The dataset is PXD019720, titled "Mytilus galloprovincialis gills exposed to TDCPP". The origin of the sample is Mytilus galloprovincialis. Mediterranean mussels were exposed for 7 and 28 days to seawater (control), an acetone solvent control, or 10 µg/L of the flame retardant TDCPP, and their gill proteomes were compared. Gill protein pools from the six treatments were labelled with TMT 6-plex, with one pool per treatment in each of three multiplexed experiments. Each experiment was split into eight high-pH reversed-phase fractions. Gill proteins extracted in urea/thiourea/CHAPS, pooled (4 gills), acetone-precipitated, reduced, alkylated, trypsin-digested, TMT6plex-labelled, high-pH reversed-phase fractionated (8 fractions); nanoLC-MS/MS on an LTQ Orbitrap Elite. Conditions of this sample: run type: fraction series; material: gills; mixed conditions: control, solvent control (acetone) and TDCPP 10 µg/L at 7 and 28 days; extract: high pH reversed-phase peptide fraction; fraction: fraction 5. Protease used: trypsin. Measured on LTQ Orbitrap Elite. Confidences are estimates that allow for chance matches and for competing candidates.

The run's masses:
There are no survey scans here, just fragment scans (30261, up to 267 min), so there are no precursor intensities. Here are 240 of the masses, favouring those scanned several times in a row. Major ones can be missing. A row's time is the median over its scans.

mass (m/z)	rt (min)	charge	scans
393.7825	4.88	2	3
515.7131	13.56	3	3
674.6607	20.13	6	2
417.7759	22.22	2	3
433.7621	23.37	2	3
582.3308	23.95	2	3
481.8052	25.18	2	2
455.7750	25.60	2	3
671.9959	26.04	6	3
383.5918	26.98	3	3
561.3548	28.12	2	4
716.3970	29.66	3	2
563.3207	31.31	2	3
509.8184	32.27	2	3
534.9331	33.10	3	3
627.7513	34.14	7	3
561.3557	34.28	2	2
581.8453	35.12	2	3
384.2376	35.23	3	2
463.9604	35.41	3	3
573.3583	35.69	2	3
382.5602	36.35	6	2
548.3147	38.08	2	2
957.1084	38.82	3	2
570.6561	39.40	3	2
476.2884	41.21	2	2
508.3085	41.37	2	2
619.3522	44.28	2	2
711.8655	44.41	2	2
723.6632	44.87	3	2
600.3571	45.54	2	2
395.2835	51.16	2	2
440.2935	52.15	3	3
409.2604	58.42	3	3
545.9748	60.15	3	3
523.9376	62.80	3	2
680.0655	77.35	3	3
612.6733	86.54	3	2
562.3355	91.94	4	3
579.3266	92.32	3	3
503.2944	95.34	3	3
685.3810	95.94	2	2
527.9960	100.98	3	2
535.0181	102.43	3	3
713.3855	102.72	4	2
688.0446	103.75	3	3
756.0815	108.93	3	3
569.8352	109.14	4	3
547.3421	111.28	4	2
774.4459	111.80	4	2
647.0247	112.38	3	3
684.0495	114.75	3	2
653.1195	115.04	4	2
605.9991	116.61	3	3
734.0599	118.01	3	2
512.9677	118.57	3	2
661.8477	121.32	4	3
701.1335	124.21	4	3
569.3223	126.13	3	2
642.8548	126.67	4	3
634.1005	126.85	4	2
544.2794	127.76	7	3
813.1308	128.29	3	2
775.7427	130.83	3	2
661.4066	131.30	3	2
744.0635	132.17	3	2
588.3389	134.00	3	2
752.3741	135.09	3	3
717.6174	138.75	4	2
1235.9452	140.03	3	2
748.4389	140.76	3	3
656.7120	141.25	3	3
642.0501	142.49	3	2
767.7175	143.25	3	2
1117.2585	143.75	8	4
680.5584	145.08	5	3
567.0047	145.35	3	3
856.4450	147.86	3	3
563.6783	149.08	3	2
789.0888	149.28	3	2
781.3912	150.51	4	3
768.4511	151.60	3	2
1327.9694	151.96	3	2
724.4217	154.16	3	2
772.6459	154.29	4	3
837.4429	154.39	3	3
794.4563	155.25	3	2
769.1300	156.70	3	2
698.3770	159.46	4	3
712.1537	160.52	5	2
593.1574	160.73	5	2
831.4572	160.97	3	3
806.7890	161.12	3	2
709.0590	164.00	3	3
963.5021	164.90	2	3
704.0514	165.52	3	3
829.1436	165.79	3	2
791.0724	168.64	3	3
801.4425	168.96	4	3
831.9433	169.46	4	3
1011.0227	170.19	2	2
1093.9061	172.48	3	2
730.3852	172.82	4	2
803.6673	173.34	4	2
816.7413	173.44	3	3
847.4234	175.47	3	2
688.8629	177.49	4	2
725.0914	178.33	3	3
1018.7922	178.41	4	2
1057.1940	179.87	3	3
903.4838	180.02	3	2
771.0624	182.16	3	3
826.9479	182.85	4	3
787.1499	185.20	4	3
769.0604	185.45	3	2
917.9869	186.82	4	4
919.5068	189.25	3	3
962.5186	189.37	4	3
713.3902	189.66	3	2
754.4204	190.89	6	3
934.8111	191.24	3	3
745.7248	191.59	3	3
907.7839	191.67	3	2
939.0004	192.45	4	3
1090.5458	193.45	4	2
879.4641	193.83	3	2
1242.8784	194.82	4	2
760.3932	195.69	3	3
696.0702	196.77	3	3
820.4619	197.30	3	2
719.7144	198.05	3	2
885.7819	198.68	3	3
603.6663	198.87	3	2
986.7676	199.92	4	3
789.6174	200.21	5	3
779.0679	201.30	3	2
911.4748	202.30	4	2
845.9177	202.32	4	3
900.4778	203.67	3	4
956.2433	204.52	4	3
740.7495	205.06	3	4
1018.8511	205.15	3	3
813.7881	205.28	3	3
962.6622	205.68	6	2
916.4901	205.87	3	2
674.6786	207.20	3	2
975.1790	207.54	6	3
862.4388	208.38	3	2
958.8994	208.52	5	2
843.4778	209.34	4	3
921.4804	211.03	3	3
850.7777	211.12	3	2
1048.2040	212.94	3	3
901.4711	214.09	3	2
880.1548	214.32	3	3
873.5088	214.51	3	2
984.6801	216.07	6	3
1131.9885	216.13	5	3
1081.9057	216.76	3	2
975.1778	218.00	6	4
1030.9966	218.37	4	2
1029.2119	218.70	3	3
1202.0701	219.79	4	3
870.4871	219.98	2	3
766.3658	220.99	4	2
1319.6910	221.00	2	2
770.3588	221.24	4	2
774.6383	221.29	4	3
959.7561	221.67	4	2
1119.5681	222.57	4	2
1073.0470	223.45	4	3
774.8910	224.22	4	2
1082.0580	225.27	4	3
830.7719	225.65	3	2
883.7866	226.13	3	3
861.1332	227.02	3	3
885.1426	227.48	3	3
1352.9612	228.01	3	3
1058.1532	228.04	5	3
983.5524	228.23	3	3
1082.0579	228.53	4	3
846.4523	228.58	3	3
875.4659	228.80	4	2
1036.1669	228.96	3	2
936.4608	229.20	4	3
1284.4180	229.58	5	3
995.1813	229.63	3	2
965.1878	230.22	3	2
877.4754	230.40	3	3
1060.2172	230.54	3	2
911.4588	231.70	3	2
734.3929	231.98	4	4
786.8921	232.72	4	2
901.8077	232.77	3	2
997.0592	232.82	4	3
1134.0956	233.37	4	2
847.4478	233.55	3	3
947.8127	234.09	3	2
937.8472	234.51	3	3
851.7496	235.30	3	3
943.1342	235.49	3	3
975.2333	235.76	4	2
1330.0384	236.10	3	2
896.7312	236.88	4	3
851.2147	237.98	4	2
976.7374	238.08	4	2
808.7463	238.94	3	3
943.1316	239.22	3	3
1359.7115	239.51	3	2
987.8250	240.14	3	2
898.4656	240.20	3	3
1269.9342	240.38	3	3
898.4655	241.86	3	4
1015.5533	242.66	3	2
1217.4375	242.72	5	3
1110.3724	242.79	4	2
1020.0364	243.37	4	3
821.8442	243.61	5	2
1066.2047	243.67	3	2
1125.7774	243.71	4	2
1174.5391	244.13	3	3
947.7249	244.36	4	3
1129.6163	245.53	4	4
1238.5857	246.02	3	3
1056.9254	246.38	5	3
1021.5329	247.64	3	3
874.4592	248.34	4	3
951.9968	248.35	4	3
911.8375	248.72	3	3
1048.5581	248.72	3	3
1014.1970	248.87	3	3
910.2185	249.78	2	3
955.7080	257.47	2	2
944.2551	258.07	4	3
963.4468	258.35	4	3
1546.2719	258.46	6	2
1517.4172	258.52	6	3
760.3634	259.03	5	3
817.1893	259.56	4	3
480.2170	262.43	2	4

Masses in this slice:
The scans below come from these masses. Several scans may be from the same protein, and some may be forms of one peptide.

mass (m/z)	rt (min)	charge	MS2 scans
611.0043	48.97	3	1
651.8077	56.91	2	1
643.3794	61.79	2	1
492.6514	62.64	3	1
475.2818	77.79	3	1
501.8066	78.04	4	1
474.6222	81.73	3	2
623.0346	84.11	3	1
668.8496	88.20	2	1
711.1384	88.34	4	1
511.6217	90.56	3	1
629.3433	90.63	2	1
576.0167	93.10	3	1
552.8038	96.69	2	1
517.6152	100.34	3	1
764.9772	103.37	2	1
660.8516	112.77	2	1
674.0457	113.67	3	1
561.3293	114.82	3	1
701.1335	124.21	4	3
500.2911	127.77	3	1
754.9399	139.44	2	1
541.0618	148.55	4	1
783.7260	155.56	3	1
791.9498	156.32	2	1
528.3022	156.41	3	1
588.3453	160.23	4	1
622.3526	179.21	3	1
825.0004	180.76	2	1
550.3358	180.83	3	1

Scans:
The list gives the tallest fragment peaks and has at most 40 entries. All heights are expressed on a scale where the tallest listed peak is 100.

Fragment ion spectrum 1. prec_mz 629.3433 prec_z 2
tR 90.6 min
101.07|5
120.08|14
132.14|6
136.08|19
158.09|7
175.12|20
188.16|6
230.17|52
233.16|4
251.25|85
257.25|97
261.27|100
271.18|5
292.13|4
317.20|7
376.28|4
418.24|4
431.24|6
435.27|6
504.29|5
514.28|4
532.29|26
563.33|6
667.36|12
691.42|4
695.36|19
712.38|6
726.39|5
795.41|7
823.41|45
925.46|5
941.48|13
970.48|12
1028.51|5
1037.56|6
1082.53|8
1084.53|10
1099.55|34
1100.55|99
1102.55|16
Proposed peptide: (+229.16)-SNTYQFIR
P(correct): 99%
Explained peaks:
imm. Q 101.07
imm. F 120.08
imm. Y 136.08
y1-NH3 158.09
y1 175.12
tag ion 230.17
y2-NH3 271.18
b1 317.20
y3-NH3 418.24
b2 431.24
y3 435.27
a3 504.29
b3-H2O 514.28
b3 532.29
y4 563.33
a4 667.36
b4 695.36
y5 726.39
a5 795.41
b5 823.41
y7 941.48
b6 970.48

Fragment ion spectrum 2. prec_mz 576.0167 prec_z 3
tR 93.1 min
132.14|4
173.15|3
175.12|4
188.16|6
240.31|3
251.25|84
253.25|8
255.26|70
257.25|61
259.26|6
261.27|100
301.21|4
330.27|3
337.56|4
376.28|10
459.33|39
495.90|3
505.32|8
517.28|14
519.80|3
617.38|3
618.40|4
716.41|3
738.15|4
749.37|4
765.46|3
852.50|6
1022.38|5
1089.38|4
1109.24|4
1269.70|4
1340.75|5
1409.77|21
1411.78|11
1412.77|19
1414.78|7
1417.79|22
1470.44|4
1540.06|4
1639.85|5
Proposed peptide: (+229.16)-ATDK(+229.16)SFIEK(+229.16)
P(correct): 90%
Explained peaks:
b1 301.21
y1 376.28
y2 505.32
b3 517.28
y3 618.40
y4 765.46
y5 852.50

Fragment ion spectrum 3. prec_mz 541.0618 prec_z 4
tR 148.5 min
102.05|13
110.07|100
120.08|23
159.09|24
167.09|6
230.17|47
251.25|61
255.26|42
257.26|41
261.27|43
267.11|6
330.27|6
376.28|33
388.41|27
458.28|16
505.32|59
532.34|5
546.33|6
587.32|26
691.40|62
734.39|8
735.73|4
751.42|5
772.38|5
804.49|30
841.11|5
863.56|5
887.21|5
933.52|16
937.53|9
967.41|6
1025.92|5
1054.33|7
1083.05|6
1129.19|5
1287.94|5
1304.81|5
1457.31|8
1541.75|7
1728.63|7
Proposed peptide: (+229.16)-LDEFK(+229.16)HELWEK(+229.16)
P(correct): 99%
Explained peaks:
imm. E 102.05
imm. H 110.07
imm. F 120.08
imm. W 159.09
tag ion 230.17
internal HE 267.11
y1 376.28
b2 458.28
y2 505.32
b5++ 546.33
b3 587.32
y3 691.40
b4 734.39
y4 804.49
y5 933.52

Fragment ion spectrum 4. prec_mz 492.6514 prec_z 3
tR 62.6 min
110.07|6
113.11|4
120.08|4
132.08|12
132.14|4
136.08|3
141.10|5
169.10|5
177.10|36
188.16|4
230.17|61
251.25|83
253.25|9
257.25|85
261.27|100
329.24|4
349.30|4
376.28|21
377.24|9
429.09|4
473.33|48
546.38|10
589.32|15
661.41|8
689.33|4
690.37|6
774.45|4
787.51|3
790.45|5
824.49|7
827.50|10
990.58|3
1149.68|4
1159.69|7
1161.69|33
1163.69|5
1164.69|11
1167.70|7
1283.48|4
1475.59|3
Proposed peptide: (+229.16)-VK(+229.16)EDAVK(+229.16)
P(correct): 90%
Explained peaks:
tag ion 230.17
b1 329.24
y1 376.28
y3 546.38
y4 661.41
y5 790.45

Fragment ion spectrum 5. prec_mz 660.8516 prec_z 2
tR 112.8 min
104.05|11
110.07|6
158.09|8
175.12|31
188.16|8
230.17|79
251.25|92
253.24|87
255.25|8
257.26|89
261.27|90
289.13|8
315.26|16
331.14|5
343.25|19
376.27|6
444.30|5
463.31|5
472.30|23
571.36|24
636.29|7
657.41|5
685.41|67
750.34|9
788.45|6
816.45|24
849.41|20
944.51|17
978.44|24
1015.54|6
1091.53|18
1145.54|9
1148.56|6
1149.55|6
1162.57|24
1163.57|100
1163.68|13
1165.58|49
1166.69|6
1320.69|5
Proposed peptide: (+229.16)-LEVNMQAMR
P(correct): 99%
Explained peaks:
imm. M 104.05
y1-NH3 158.09
y1 175.12
tag ion 230.17
y2-NH3 289.13
a1 315.26
internal MQA 331.14
b1 343.25
a2 444.30
b2 472.30
b3 571.36
y5 636.29
a4 657.41
b4 685.41
y6 750.34
a5 788.45
b5 816.45
y7 849.41
b6 944.51
y8 978.44
b7 1015.54
precursor 1320.69

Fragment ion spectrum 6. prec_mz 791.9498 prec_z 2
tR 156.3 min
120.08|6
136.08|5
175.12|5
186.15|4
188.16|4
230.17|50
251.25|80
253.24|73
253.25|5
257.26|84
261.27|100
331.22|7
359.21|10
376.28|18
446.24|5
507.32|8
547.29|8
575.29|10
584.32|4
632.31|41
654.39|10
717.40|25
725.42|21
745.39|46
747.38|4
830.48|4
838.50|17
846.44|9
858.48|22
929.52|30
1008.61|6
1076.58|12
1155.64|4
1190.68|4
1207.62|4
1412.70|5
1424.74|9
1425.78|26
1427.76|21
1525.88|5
Proposed peptide: (+229.16)-ESEGIIAFMK(+229.16)
P(correct): 99%
Explained peaks:
imm. F 120.08
tag ion 230.17
a1 331.22
b1 359.21
y1 376.28
b2 446.24
y2 507.32
a3 547.29
b3 575.29
b4 632.31
y3 654.39
a5 717.40
y4 725.42
b5 745.39
a6 830.48
y5 838.50
b6 858.48
b7 929.52
y7 1008.61
b8 1076.58
b9 1207.62

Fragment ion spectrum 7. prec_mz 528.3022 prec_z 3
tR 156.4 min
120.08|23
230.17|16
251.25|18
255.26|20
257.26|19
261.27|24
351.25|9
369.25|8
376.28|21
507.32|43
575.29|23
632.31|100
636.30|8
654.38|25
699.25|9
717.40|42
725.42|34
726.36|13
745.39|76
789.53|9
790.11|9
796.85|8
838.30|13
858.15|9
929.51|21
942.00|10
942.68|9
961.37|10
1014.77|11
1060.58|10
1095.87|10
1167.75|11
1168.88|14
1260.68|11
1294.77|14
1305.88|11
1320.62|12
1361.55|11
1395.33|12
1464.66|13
The same neutral mass as scan 6, at another charge and at about the same time. The peaks in common include that scan's b3, b4, b5, b7, y1, y2, y3 and y4.
Proposed peptide: (+229.16)-ESEGIIAFMK(+229.16)
P(correct): 99%
Explained peaks:
imm. F 120.08
tag ion 230.17
y1 376.28
y2 507.32
b3 575.29
b4 632.31
y3 654.38
a5 717.40
y4 725.42
b5 745.39
b7 929.51

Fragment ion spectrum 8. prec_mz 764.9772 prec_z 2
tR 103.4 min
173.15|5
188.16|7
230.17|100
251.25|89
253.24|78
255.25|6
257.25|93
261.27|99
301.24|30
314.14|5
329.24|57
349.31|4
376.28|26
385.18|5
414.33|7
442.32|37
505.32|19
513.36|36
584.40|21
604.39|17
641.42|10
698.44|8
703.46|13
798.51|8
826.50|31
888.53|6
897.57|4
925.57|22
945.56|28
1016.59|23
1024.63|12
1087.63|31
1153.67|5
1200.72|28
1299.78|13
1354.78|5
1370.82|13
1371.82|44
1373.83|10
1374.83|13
Proposed peptide: (+229.16)-VIAAGGQVVEK(+229.16)
P(correct): 99%
Explained peaks:
tag ion 230.17
a1 301.24
internal AGGQ 314.14
b1 329.24
y1 376.28
a2 414.33
b2 442.32
y2 505.32
b3 513.36
b4 584.40
y3 604.39
b5 641.42
b6 698.44
y4 703.46
a7 798.51
b7 826.50
y6 888.53
a8 897.57
b8 925.57
y7 945.56
y8 1016.59
b9 1024.63
y9 1087.63
b10 1153.67
y10 1200.72

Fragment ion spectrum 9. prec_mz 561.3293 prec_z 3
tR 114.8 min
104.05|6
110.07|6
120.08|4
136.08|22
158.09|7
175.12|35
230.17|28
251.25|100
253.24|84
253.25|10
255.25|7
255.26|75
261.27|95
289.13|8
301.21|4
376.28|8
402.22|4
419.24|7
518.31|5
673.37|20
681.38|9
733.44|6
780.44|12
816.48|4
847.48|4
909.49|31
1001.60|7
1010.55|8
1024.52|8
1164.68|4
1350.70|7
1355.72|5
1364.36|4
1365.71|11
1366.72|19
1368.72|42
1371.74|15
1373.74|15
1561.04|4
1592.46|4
Proposed peptide: (+229.16)-AK(+229.16)DEVYVLMR
P(correct): 99%
Explained peaks:
imm. M 104.05
imm. Y 136.08
y1-NH3 158.09
y1 175.12
tag ion 230.17
y2-NH3 289.13
b1 301.21
y3-NH3 402.22
y3 419.24
y4 518.31
y5 681.38
y6 780.44
y7 909.49
b5 1001.60
y8 1024.52
b6 1164.68

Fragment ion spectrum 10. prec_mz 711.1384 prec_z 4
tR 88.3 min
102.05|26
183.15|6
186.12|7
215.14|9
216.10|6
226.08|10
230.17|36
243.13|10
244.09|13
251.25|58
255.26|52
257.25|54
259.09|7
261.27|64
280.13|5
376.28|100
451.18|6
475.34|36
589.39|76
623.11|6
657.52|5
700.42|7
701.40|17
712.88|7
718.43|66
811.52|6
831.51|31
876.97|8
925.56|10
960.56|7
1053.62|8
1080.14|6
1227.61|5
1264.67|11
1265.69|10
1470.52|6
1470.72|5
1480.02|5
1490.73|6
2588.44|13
Proposed peptide: (+229.16)-SK(+229.16)HNQQNETLNEELENVK(+229.16)
P(correct): 99%
Explained peaks:
imm. E 102.05
internal TL 215.14
internal NE-CO 216.10
internal NE-H2O 226.08
tag ion 230.17
internal EL 243.13
internal NE 244.09
internal EE 259.09
y1 376.28
y2 475.34
y3 589.39
y4-H2O 700.42
y4-NH3 701.40
b8++ 712.88
y4 718.43
b3 811.52
y5 831.51
b11++ 876.97
b4 925.56
y6 960.56
b5 1053.62

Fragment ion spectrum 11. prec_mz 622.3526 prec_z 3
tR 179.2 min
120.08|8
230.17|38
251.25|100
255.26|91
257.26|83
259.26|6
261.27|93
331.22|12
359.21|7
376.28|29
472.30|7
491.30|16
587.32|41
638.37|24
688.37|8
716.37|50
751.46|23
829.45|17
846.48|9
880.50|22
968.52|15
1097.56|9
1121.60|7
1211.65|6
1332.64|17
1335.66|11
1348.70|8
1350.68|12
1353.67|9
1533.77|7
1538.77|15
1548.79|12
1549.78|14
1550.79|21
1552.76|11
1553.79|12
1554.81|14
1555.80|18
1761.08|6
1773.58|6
Proposed peptide: (+229.16)-ELDELRELFDK(+229.16)
P(correct): 99%
Explained peaks:
imm. F 120.08
tag ion 230.17
a1 331.22
b1 359.21
y1 376.28
b2 472.30
y2 491.30
b3 587.32
y3 638.37
y9-H2O++ 688.37
b4 716.37
y4 751.46
b5 829.45
y5 880.50
b6-NH3 968.52
b7-NH3 1097.56

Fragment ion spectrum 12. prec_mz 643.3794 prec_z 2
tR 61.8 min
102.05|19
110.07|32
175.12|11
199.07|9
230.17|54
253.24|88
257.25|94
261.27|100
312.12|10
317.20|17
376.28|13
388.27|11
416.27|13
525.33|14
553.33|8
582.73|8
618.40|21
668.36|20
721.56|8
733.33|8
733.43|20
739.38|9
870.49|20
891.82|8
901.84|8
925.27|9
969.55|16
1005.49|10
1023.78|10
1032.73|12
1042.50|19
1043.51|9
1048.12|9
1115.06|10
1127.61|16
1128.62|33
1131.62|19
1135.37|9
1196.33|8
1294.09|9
Proposed peptide: (+229.16)-SVHDLEK(+229.16)
P(correct): 95%
Explained peaks:
imm. E 102.05
imm. H 110.07
tag ion 230.17
b1 317.20
y1 376.28
a2 388.27
b2 416.27
a3 525.33
b3 553.33
y3 618.40
b4 668.36
y4 733.43
y5 870.49
y6 969.55

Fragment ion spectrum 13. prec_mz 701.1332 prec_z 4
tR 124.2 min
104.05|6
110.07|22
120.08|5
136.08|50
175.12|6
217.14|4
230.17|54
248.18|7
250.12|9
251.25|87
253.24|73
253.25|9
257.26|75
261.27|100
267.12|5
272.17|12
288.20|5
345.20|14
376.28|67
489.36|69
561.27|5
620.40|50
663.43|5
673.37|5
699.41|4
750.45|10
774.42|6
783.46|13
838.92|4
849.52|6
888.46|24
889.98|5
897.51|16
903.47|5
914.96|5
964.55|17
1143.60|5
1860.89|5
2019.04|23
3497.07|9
Proposed peptide: (+229.16)-DSEYK(+229.16)GPRDEGIVNYMIK(+229.16)
P(correct): 90%
Explained peaks:
imm. M 104.05
imm. Y 136.08
tag ion 230.17
b1 345.20
y1 376.28
y2 489.36
b3 561.27
y3 620.40
y4 783.46
y5 897.51
b12++ 903.47
b14 2019.04

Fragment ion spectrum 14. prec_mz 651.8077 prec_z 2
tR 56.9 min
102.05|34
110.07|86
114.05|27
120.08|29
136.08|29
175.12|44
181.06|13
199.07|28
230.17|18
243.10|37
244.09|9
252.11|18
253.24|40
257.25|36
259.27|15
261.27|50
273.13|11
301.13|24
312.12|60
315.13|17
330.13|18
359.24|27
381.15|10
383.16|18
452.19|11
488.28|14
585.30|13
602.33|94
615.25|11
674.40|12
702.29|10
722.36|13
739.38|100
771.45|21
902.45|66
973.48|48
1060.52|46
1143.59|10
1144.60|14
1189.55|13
Proposed peptide: (+42.01)-AESAYHNEALR
P(correct): 99%
Explained peaks:
imm. E 102.05
imm. H 110.07
b1 114.05
imm. Y 136.08
y1 175.12
b2 243.10
internal NE 244.09
internal HN 252.11
internal YH-CO 273.13
internal YH 301.13
b3-H2O 312.12
internal NEA 315.13
b3 330.13
y3 359.24
internal HNE 381.15
b4-H2O 383.16
internal HNEA 452.19
y4 488.28
y5-NH3 585.30
y5 602.33
y6-NH3 722.36
y6 739.38
y7 902.45
y8 973.48
y9 1060.52
y10 1189.55

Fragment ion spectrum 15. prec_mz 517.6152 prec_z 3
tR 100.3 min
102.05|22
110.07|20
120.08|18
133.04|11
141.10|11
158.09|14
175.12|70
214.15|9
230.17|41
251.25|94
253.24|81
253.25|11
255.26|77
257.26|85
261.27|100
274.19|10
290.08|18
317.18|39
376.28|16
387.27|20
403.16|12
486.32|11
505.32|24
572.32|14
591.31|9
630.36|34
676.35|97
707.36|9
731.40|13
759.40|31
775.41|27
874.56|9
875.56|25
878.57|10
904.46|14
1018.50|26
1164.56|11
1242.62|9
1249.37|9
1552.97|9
Proposed peptide: (+229.16)-FRNEVC(+57.02)ELVR
P(correct): 99%
Explained peaks:
imm. E 102.05
imm. F 120.08
imm. C(cam) 133.04
y1-NH3 158.09
y1 175.12
tag ion 230.17
y2 274.19
y3 387.27
internal C(+57.02)EL 403.16
b3-NH3 630.36
y5 676.35
b4-NH3 759.40
y6 775.41
y7 904.46
y8 1018.50
b7 1164.56

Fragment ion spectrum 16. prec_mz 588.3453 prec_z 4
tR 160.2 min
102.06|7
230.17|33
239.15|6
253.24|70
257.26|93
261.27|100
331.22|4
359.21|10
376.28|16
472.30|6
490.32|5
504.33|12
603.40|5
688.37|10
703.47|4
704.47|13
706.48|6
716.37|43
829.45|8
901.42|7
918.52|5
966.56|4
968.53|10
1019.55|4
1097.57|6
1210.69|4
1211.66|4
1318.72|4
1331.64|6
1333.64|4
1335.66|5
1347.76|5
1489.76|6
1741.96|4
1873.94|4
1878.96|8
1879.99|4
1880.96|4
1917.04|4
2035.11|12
Against scan 11, the neutral mass is about 485.32 Da heavier. The peaks in common include scan 11's b1, b2, b4, b5 and y1.
Proposed peptide: (+229.16)-ELDELRELFDK(+229.16)QK(+229.16)
P(correct): 99%
Explained peaks:
imm. E 102.06
tag ion 230.17
a1 331.22
b1 359.21
y1 376.28
b2 472.30
y2 504.33
a4 688.37
b4 716.37
b5 829.45
b6-NH3 968.53
b7-NH3 1097.57
b10 1489.76

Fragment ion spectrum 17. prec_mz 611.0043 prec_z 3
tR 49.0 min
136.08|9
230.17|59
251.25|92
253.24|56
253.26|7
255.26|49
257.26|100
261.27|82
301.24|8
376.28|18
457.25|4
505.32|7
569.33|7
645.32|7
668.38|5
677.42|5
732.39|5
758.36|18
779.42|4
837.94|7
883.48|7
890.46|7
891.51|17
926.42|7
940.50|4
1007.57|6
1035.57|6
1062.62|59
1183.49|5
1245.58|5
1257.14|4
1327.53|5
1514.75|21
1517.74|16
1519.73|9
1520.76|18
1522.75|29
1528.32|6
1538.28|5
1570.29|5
Proposed peptide: (+229.16)-K(+229.16)GSC(+57.02)GSQYEK(+229.16)
P(correct): 90%
Explained peaks:
imm. Y 136.08
tag ion 230.17
y1 376.28
y2 505.32
y3 668.38
y4-NH3 779.42
y5 883.48
b4 891.51
y6 940.50
a6 1007.57
b6 1035.57

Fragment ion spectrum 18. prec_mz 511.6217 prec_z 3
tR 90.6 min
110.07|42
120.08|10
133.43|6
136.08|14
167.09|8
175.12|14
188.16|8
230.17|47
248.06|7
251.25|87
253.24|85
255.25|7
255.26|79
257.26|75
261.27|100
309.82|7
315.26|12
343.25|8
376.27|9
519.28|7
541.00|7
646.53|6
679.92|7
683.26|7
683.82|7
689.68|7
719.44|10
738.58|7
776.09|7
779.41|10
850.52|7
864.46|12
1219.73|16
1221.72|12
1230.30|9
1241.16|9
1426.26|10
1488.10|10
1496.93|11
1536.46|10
Proposed peptide: none found

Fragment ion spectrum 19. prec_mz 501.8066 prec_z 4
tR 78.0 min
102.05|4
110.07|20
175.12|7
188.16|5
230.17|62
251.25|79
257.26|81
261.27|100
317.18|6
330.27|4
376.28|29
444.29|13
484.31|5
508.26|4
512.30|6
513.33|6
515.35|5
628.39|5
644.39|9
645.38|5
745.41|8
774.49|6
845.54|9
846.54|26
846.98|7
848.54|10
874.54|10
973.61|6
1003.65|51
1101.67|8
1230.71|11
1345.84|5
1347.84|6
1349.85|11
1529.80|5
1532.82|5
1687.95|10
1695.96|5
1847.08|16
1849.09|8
Proposed peptide: (+229.16)-SK(+229.16)AEVQELERK(+229.16)
P(correct): 90%
Explained peaks:
imm. E 102.05
tag ion 230.17
y1 376.28
y2-NH3 515.35
y3-NH3 644.39
b4 874.54
b5 973.61
b6 1101.67
b7 1230.71

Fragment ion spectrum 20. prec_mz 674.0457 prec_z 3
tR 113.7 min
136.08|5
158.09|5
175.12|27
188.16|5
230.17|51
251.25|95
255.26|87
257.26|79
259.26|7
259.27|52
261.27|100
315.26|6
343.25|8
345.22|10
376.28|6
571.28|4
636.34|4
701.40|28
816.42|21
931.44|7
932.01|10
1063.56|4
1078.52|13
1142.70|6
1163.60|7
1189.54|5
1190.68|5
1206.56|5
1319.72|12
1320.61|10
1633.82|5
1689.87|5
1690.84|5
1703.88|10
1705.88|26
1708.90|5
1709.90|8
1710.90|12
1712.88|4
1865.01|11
Proposed peptide: (+229.16)-LK(+229.16)NQFDDINEAVR
P(correct): 99%
Explained peaks:
y1-NH3 158.09
y1 175.12
tag ion 230.17
a1 315.26
b1 343.25
y3 345.22
y5-NH3 571.28
y6 701.40
y7 816.42
y8 931.44
y9 1078.52
y10-NH3 1189.54
y10 1206.56
b7 1319.72
y11 1320.61

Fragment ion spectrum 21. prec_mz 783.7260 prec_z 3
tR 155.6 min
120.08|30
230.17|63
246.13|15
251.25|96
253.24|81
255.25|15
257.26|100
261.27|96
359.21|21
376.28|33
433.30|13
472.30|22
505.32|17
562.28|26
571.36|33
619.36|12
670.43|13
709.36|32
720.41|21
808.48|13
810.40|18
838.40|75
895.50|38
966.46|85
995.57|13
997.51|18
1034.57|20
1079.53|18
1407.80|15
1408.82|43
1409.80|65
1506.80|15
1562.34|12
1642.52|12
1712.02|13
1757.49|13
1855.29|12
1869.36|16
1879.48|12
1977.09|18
Proposed peptide: (+229.16)-MNSFEQLC(+57.02)INYTNEK(+229.16)
P(correct): 99%
Explained peaks:
imm. F 120.08
tag ion 230.17
y1 376.28
y2 505.32
b3 562.28
y3 619.36
b4 709.36
y4 720.41
a5 810.40
b5 838.40
b6 966.46
y6 997.51
b7 1079.53

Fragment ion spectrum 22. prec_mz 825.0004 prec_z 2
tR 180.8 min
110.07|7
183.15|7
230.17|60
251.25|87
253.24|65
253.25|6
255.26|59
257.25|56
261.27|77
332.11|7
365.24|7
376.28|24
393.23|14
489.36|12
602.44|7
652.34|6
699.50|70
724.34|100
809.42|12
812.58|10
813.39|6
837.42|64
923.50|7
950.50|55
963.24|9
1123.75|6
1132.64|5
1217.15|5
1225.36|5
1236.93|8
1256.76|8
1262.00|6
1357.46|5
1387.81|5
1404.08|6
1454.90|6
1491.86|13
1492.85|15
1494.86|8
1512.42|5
Proposed peptide: (+229.16)-YSEDLLPLLK(+229.16)
P(correct): 99%
Explained peaks:
tag ion 230.17
internal SED 332.11
a1 365.24
y1 376.28
b1 393.23
y2 489.36
y3 602.44
y4 699.50
b4 724.34
a5 809.42
y5 812.58
b5 837.42
b6 950.50
y9 1256.76

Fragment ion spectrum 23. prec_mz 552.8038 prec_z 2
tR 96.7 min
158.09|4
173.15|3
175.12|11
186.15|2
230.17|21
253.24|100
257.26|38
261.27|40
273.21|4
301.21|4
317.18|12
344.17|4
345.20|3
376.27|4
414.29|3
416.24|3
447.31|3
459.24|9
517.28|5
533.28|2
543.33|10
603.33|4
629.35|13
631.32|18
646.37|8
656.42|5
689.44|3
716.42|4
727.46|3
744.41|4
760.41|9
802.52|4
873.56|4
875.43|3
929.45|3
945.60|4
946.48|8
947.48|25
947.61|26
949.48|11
Proposed peptide: (+229.16)-DATNLWR
P(correct): 90%
Explained peaks:
y1-NH3 158.09
y1 175.12
tag ion 230.17
y2-NH3 344.17
b1 345.20
b2 416.24
b3 517.28
a4 603.33
b4 631.32
a5 716.42
b5 744.41
y6 760.41

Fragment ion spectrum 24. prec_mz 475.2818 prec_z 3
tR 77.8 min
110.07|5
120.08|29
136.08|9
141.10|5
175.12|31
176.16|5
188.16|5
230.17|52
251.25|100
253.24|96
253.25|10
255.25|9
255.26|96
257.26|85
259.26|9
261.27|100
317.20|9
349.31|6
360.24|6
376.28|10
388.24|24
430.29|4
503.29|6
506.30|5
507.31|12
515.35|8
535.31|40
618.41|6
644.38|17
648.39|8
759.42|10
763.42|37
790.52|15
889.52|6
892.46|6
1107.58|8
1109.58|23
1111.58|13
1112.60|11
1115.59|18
Proposed peptide: (+229.16)-SAFLDEK(+229.16)R
P(correct): 99%
Explained peaks:
imm. F 120.08
y1 175.12
tag ion 230.17
b1 317.20
a2 360.24
b2 388.24
a3 507.31
y2-NH3 515.35
b3 535.31
b4 648.39
y4-NH3 759.42
b5 763.42
y5 889.52
b6 892.46

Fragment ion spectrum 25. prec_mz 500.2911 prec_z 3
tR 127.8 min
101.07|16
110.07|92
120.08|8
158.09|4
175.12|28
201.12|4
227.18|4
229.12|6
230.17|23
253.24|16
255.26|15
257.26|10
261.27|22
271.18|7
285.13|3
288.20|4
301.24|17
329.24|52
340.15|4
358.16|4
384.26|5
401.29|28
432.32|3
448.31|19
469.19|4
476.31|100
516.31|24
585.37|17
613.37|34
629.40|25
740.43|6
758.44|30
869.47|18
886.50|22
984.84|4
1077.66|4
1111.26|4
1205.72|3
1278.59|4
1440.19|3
Proposed peptide: (+229.16)-VFHQELDLLR
P(correct): 99%
Explained peaks:
imm. Q 101.07
imm. H 110.07
imm. F 120.08
y1-NH3 158.09
y1 175.12
internal LD-CO 201.12
internal LL 227.18
internal LD 229.12
tag ion 230.17
y2-NH3 271.18
internal FH 285.13
y2 288.20
a1 301.24
b1 329.24
internal ELD-H2O 340.15
internal ELD 358.16
y3-NH3 384.26
y3 401.29
a2 448.31
b2 476.31
y4 516.31
a3 585.37
b3 613.37
y5 629.40
y6-H2O 740.43
y6 758.44
y7-NH3 869.47
y7 886.50

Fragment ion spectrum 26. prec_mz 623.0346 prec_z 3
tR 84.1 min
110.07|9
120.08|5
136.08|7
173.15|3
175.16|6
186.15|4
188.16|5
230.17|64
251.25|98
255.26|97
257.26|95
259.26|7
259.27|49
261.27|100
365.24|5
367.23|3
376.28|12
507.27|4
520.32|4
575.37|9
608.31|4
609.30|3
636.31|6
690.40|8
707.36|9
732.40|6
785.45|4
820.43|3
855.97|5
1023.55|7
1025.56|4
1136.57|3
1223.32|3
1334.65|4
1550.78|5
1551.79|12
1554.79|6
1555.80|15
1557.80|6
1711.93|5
Proposed peptide: (+229.16)-YNEALK(+229.16)DAQK(+229.16)
P(correct): 90%
Explained peaks:
imm. Y 136.08
tag ion 230.17
a1 365.24
y1 376.28
b2 507.27
y3 575.37
b3 636.31
y4 690.40
b4 707.36

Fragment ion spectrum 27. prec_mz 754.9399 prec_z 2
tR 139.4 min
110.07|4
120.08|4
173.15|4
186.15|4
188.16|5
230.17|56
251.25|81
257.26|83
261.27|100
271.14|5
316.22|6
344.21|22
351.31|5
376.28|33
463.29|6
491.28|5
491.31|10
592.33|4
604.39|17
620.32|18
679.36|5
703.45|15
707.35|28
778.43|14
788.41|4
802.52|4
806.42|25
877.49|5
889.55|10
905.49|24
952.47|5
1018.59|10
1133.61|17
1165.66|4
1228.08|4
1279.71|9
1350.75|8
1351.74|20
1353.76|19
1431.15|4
Proposed peptide: (+229.16)-NFESVVLDK(+229.16)
P(correct): 99%
Explained peaks:
imm. F 120.08
tag ion 230.17
a1 316.22
b1 344.21
y1 376.28
a2 463.29
b2 491.28
y2 491.31
a3 592.33
y3 604.39
b3 620.32
a4 679.36
y4 703.45
b4 707.35
a5 778.43
b5-H2O 788.41
y5 802.52
b5 806.42
a6 877.49
y6 889.55
b6 905.49
b8 1133.61
y8 1165.66

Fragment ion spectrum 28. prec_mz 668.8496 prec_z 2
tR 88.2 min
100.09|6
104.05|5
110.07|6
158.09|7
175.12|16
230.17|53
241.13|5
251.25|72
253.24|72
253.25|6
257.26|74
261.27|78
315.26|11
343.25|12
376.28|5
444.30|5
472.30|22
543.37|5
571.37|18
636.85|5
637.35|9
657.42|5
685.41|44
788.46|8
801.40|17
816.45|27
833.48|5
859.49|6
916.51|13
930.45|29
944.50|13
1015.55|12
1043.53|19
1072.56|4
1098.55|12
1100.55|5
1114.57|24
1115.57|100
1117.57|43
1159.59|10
Relative to scan 5, the neutral mass is about 16.00 Da heavier. The peaks in common include that scan's b1, b2, b3, b4, b5, b6, b7 and y1.
Proposed peptide: (+229.16)-LEVNMQAM(+15.99)R
P(correct): 99%
Explained peaks:
imm. M 104.05
y1-NH3 158.09
y1 175.12
tag ion 230.17
a1 315.26
b1 343.25
a2 444.30
b2 472.30
a3 543.37
b3 571.37
precursor-CH4SO++ 636.85
a4 657.42
b4 685.41
a5 788.46
y7-CH4SO 801.40
b5 816.45
a6 916.51
y8-CH4SO 930.45
b6 944.50
b7 1015.55

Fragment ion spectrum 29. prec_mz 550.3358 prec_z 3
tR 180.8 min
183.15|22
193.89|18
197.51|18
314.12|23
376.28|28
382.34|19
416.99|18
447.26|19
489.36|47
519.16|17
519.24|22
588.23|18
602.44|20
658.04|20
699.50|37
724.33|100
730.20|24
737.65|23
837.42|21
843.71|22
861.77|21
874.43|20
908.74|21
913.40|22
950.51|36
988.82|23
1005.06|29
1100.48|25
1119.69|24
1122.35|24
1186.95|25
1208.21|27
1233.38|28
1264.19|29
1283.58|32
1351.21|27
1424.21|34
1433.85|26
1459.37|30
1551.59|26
Same neutral mass as scan 22, at another charge and at about the same time. The peaks in common include that scan's b4, b5, b6, y1, y2, y3 and y4.
Proposed peptide: (+229.16)-YSEDLLPLLK(+229.16)
P(correct): 99%
Explained peaks:
y1 376.28
y2 489.36
y3 602.44
y4 699.50
b4 724.33
b5 837.42
b6 950.51

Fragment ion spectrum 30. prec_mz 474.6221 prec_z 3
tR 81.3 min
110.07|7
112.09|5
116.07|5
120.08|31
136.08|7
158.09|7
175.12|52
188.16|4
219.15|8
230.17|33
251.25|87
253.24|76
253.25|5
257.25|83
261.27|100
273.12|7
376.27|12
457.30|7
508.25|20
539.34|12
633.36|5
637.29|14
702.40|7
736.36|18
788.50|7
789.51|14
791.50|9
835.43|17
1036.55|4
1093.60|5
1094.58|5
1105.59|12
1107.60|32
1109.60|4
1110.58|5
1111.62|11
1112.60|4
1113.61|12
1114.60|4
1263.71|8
Proposed peptide: (+229.16)-K(+229.16)VVEAFDR
P(correct): 99%
Explained peaks:
imm. R-NH3 112.09
imm. F 120.08
y1-NH3 158.09
y1 175.12
tag ion 230.17
y2-NH3 273.12
y4 508.25
y5 637.29
y6 736.36
y7 835.43

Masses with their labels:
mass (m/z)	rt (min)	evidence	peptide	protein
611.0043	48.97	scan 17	(+229.16)-K(+229.16)GSC(+57.02)GSQYEK(+229.16)	DUF1330 domain-containing protein (A0A8B6EC95)
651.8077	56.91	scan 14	(+42.01)-AESAYHNEALR	Uncharacterized protein (A0A8B6FNK9)
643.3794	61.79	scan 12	(+229.16)-SVHDLEK(+229.16)	Myosin heavy chain (A0A8B6EPW8)
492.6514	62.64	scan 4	(+229.16)-VK(+229.16)EDAVK(+229.16)	Myosin heavy chain (A0A8B6EPW8)
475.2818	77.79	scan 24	(+229.16)-SAFLDEK(+229.16)R	Myosin heavy chain (A0A8B6EPW8)
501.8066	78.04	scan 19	(+229.16)-SK(+229.16)AEVQELERK(+229.16)	Myosin heavy chain (A0A8B6EPW8)
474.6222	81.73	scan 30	(+229.16)-K(+229.16)VVEAFDR	Myosin heavy chain (A0A8B6EPW8)
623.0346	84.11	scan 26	(+229.16)-YNEALK(+229.16)DAQK(+229.16)	Fatty acid amide hydrolase 2 (A0A8B6C851)
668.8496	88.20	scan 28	(+229.16)-LEVNMQAM(+15.99)R	Myosin heavy chain (A0A8B6EPW8)
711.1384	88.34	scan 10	(+229.16)-SK(+229.16)HNQQNETLNEELENVK(+229.16)	Myosin heavy chain (A0A8B6EPW8)
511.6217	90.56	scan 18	unknown	-
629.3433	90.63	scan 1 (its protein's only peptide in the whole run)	(+229.16)-SNTYQFIR	Uncharacterized protein (A0A8B6DMT7) (rests on one peptide)
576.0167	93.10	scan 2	(+229.16)-ATDK(+229.16)SFIEK(+229.16)	Myosin heavy chain (A0A8B6EPW8)
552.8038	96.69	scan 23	(+229.16)-DATNLWR	Protein disulfide-isomerase (A0A8B6BL85)
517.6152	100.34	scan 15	(+229.16)-FRNEVC(+57.02)ELVR	DUF1330 domain-containing protein (A0A8B6EC95)
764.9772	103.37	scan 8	(+229.16)-VIAAGGQVVEK(+229.16)	Myosin I (A0A8B6BZN5)
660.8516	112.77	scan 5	(+229.16)-LEVNMQAMR	Myosin heavy chain (A0A8B6EPW8)
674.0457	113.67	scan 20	(+229.16)-LK(+229.16)NQFDDINEAVR	Transcriptional coactivator p15 (PC4) C-terminal domain-containing protein (A0A8B6C4L7)
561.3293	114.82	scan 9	(+229.16)-AK(+229.16)DEVYVLMR	DUF1330 domain-containing protein (A0A8B6EC95)
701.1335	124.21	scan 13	(+229.16)-DSEYK(+229.16)GPRDEGIVNYMIK(+229.16)	Protein disulfide-isomerase (A0A8B6BL85)
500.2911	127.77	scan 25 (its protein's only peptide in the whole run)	(+229.16)-VFHQELDLLR	Calponin-homology (CH) domain-containing protein (A0A8B6E5J1) (rests on one peptide)
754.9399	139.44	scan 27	(+229.16)-NFESVVLDK(+229.16)	Protein disulfide-isomerase (A0A8B6BL85)
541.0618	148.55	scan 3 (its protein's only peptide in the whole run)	(+229.16)-LDEFK(+229.16)HELWEK(+229.16)	Glycogen [starch] synthase (A0A8B6G054) (rests on one peptide)
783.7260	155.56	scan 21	(+229.16)-MNSFEQLC(+57.02)INYTNEK(+229.16)	Myosin heavy chain (A0A8B6EPW8)
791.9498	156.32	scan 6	(+229.16)-ESEGIIAFMK(+229.16)	Protein disulfide-isomerase (A0A8B6BL85)
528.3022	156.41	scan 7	(+229.16)-ESEGIIAFMK(+229.16)	Protein disulfide-isomerase (A0A8B6BL85)
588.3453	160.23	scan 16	(+229.16)-ELDELRELFDK(+229.16)QK(+229.16)	Myosin heavy chain (A0A8B6EPW8)
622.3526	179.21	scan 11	(+229.16)-ELDELRELFDK(+229.16)	Myosin heavy chain (A0A8B6EPW8)
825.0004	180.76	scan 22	(+229.16)-YSEDLLPLLK(+229.16)	Fatty acid amide hydrolase 2 (A0A8B6C851)
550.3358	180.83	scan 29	(+229.16)-YSEDLLPLLK(+229.16)	Fatty acid amide hydrolase 2 (A0A8B6C851)

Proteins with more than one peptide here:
- Scans 2, 4, 5, 10, 11, 12, 16, 19, 21, 24, 28 and 30: 11 peptides of Myosin heavy chain (MGAL_10B062845, A0A8B6EPW8). These scans cover residues 1-15, 74-82, 388-406, 724-741, 1016-1028, 1051-1057, 1090-1098, 1164-1170 and 1250-1257 of its 1489 residues.
- Scans 6, 7, 13, 23 and 27: 4 peptides of Protein disulfide-isomerase (MGAL_10B042352, A0A8B6BL85). These scans cover residues 132-141, 239-256, 402-408 and 508-516 of its 617 residues.
- Scans 9, 15 and 17: 3 peptides of DUF1330 domain-containing protein (MGAL_10B028716, A0A8B6EC95). These scans cover residues 31-60 of its 251 residues.
- Scans 22, 26 and 29: 2 peptides of Fatty acid amide hydrolase 2 (MGAL_10B065968, A0A8B6C851). These scans cover residues 98-107 and 280-289 of its 532 residues.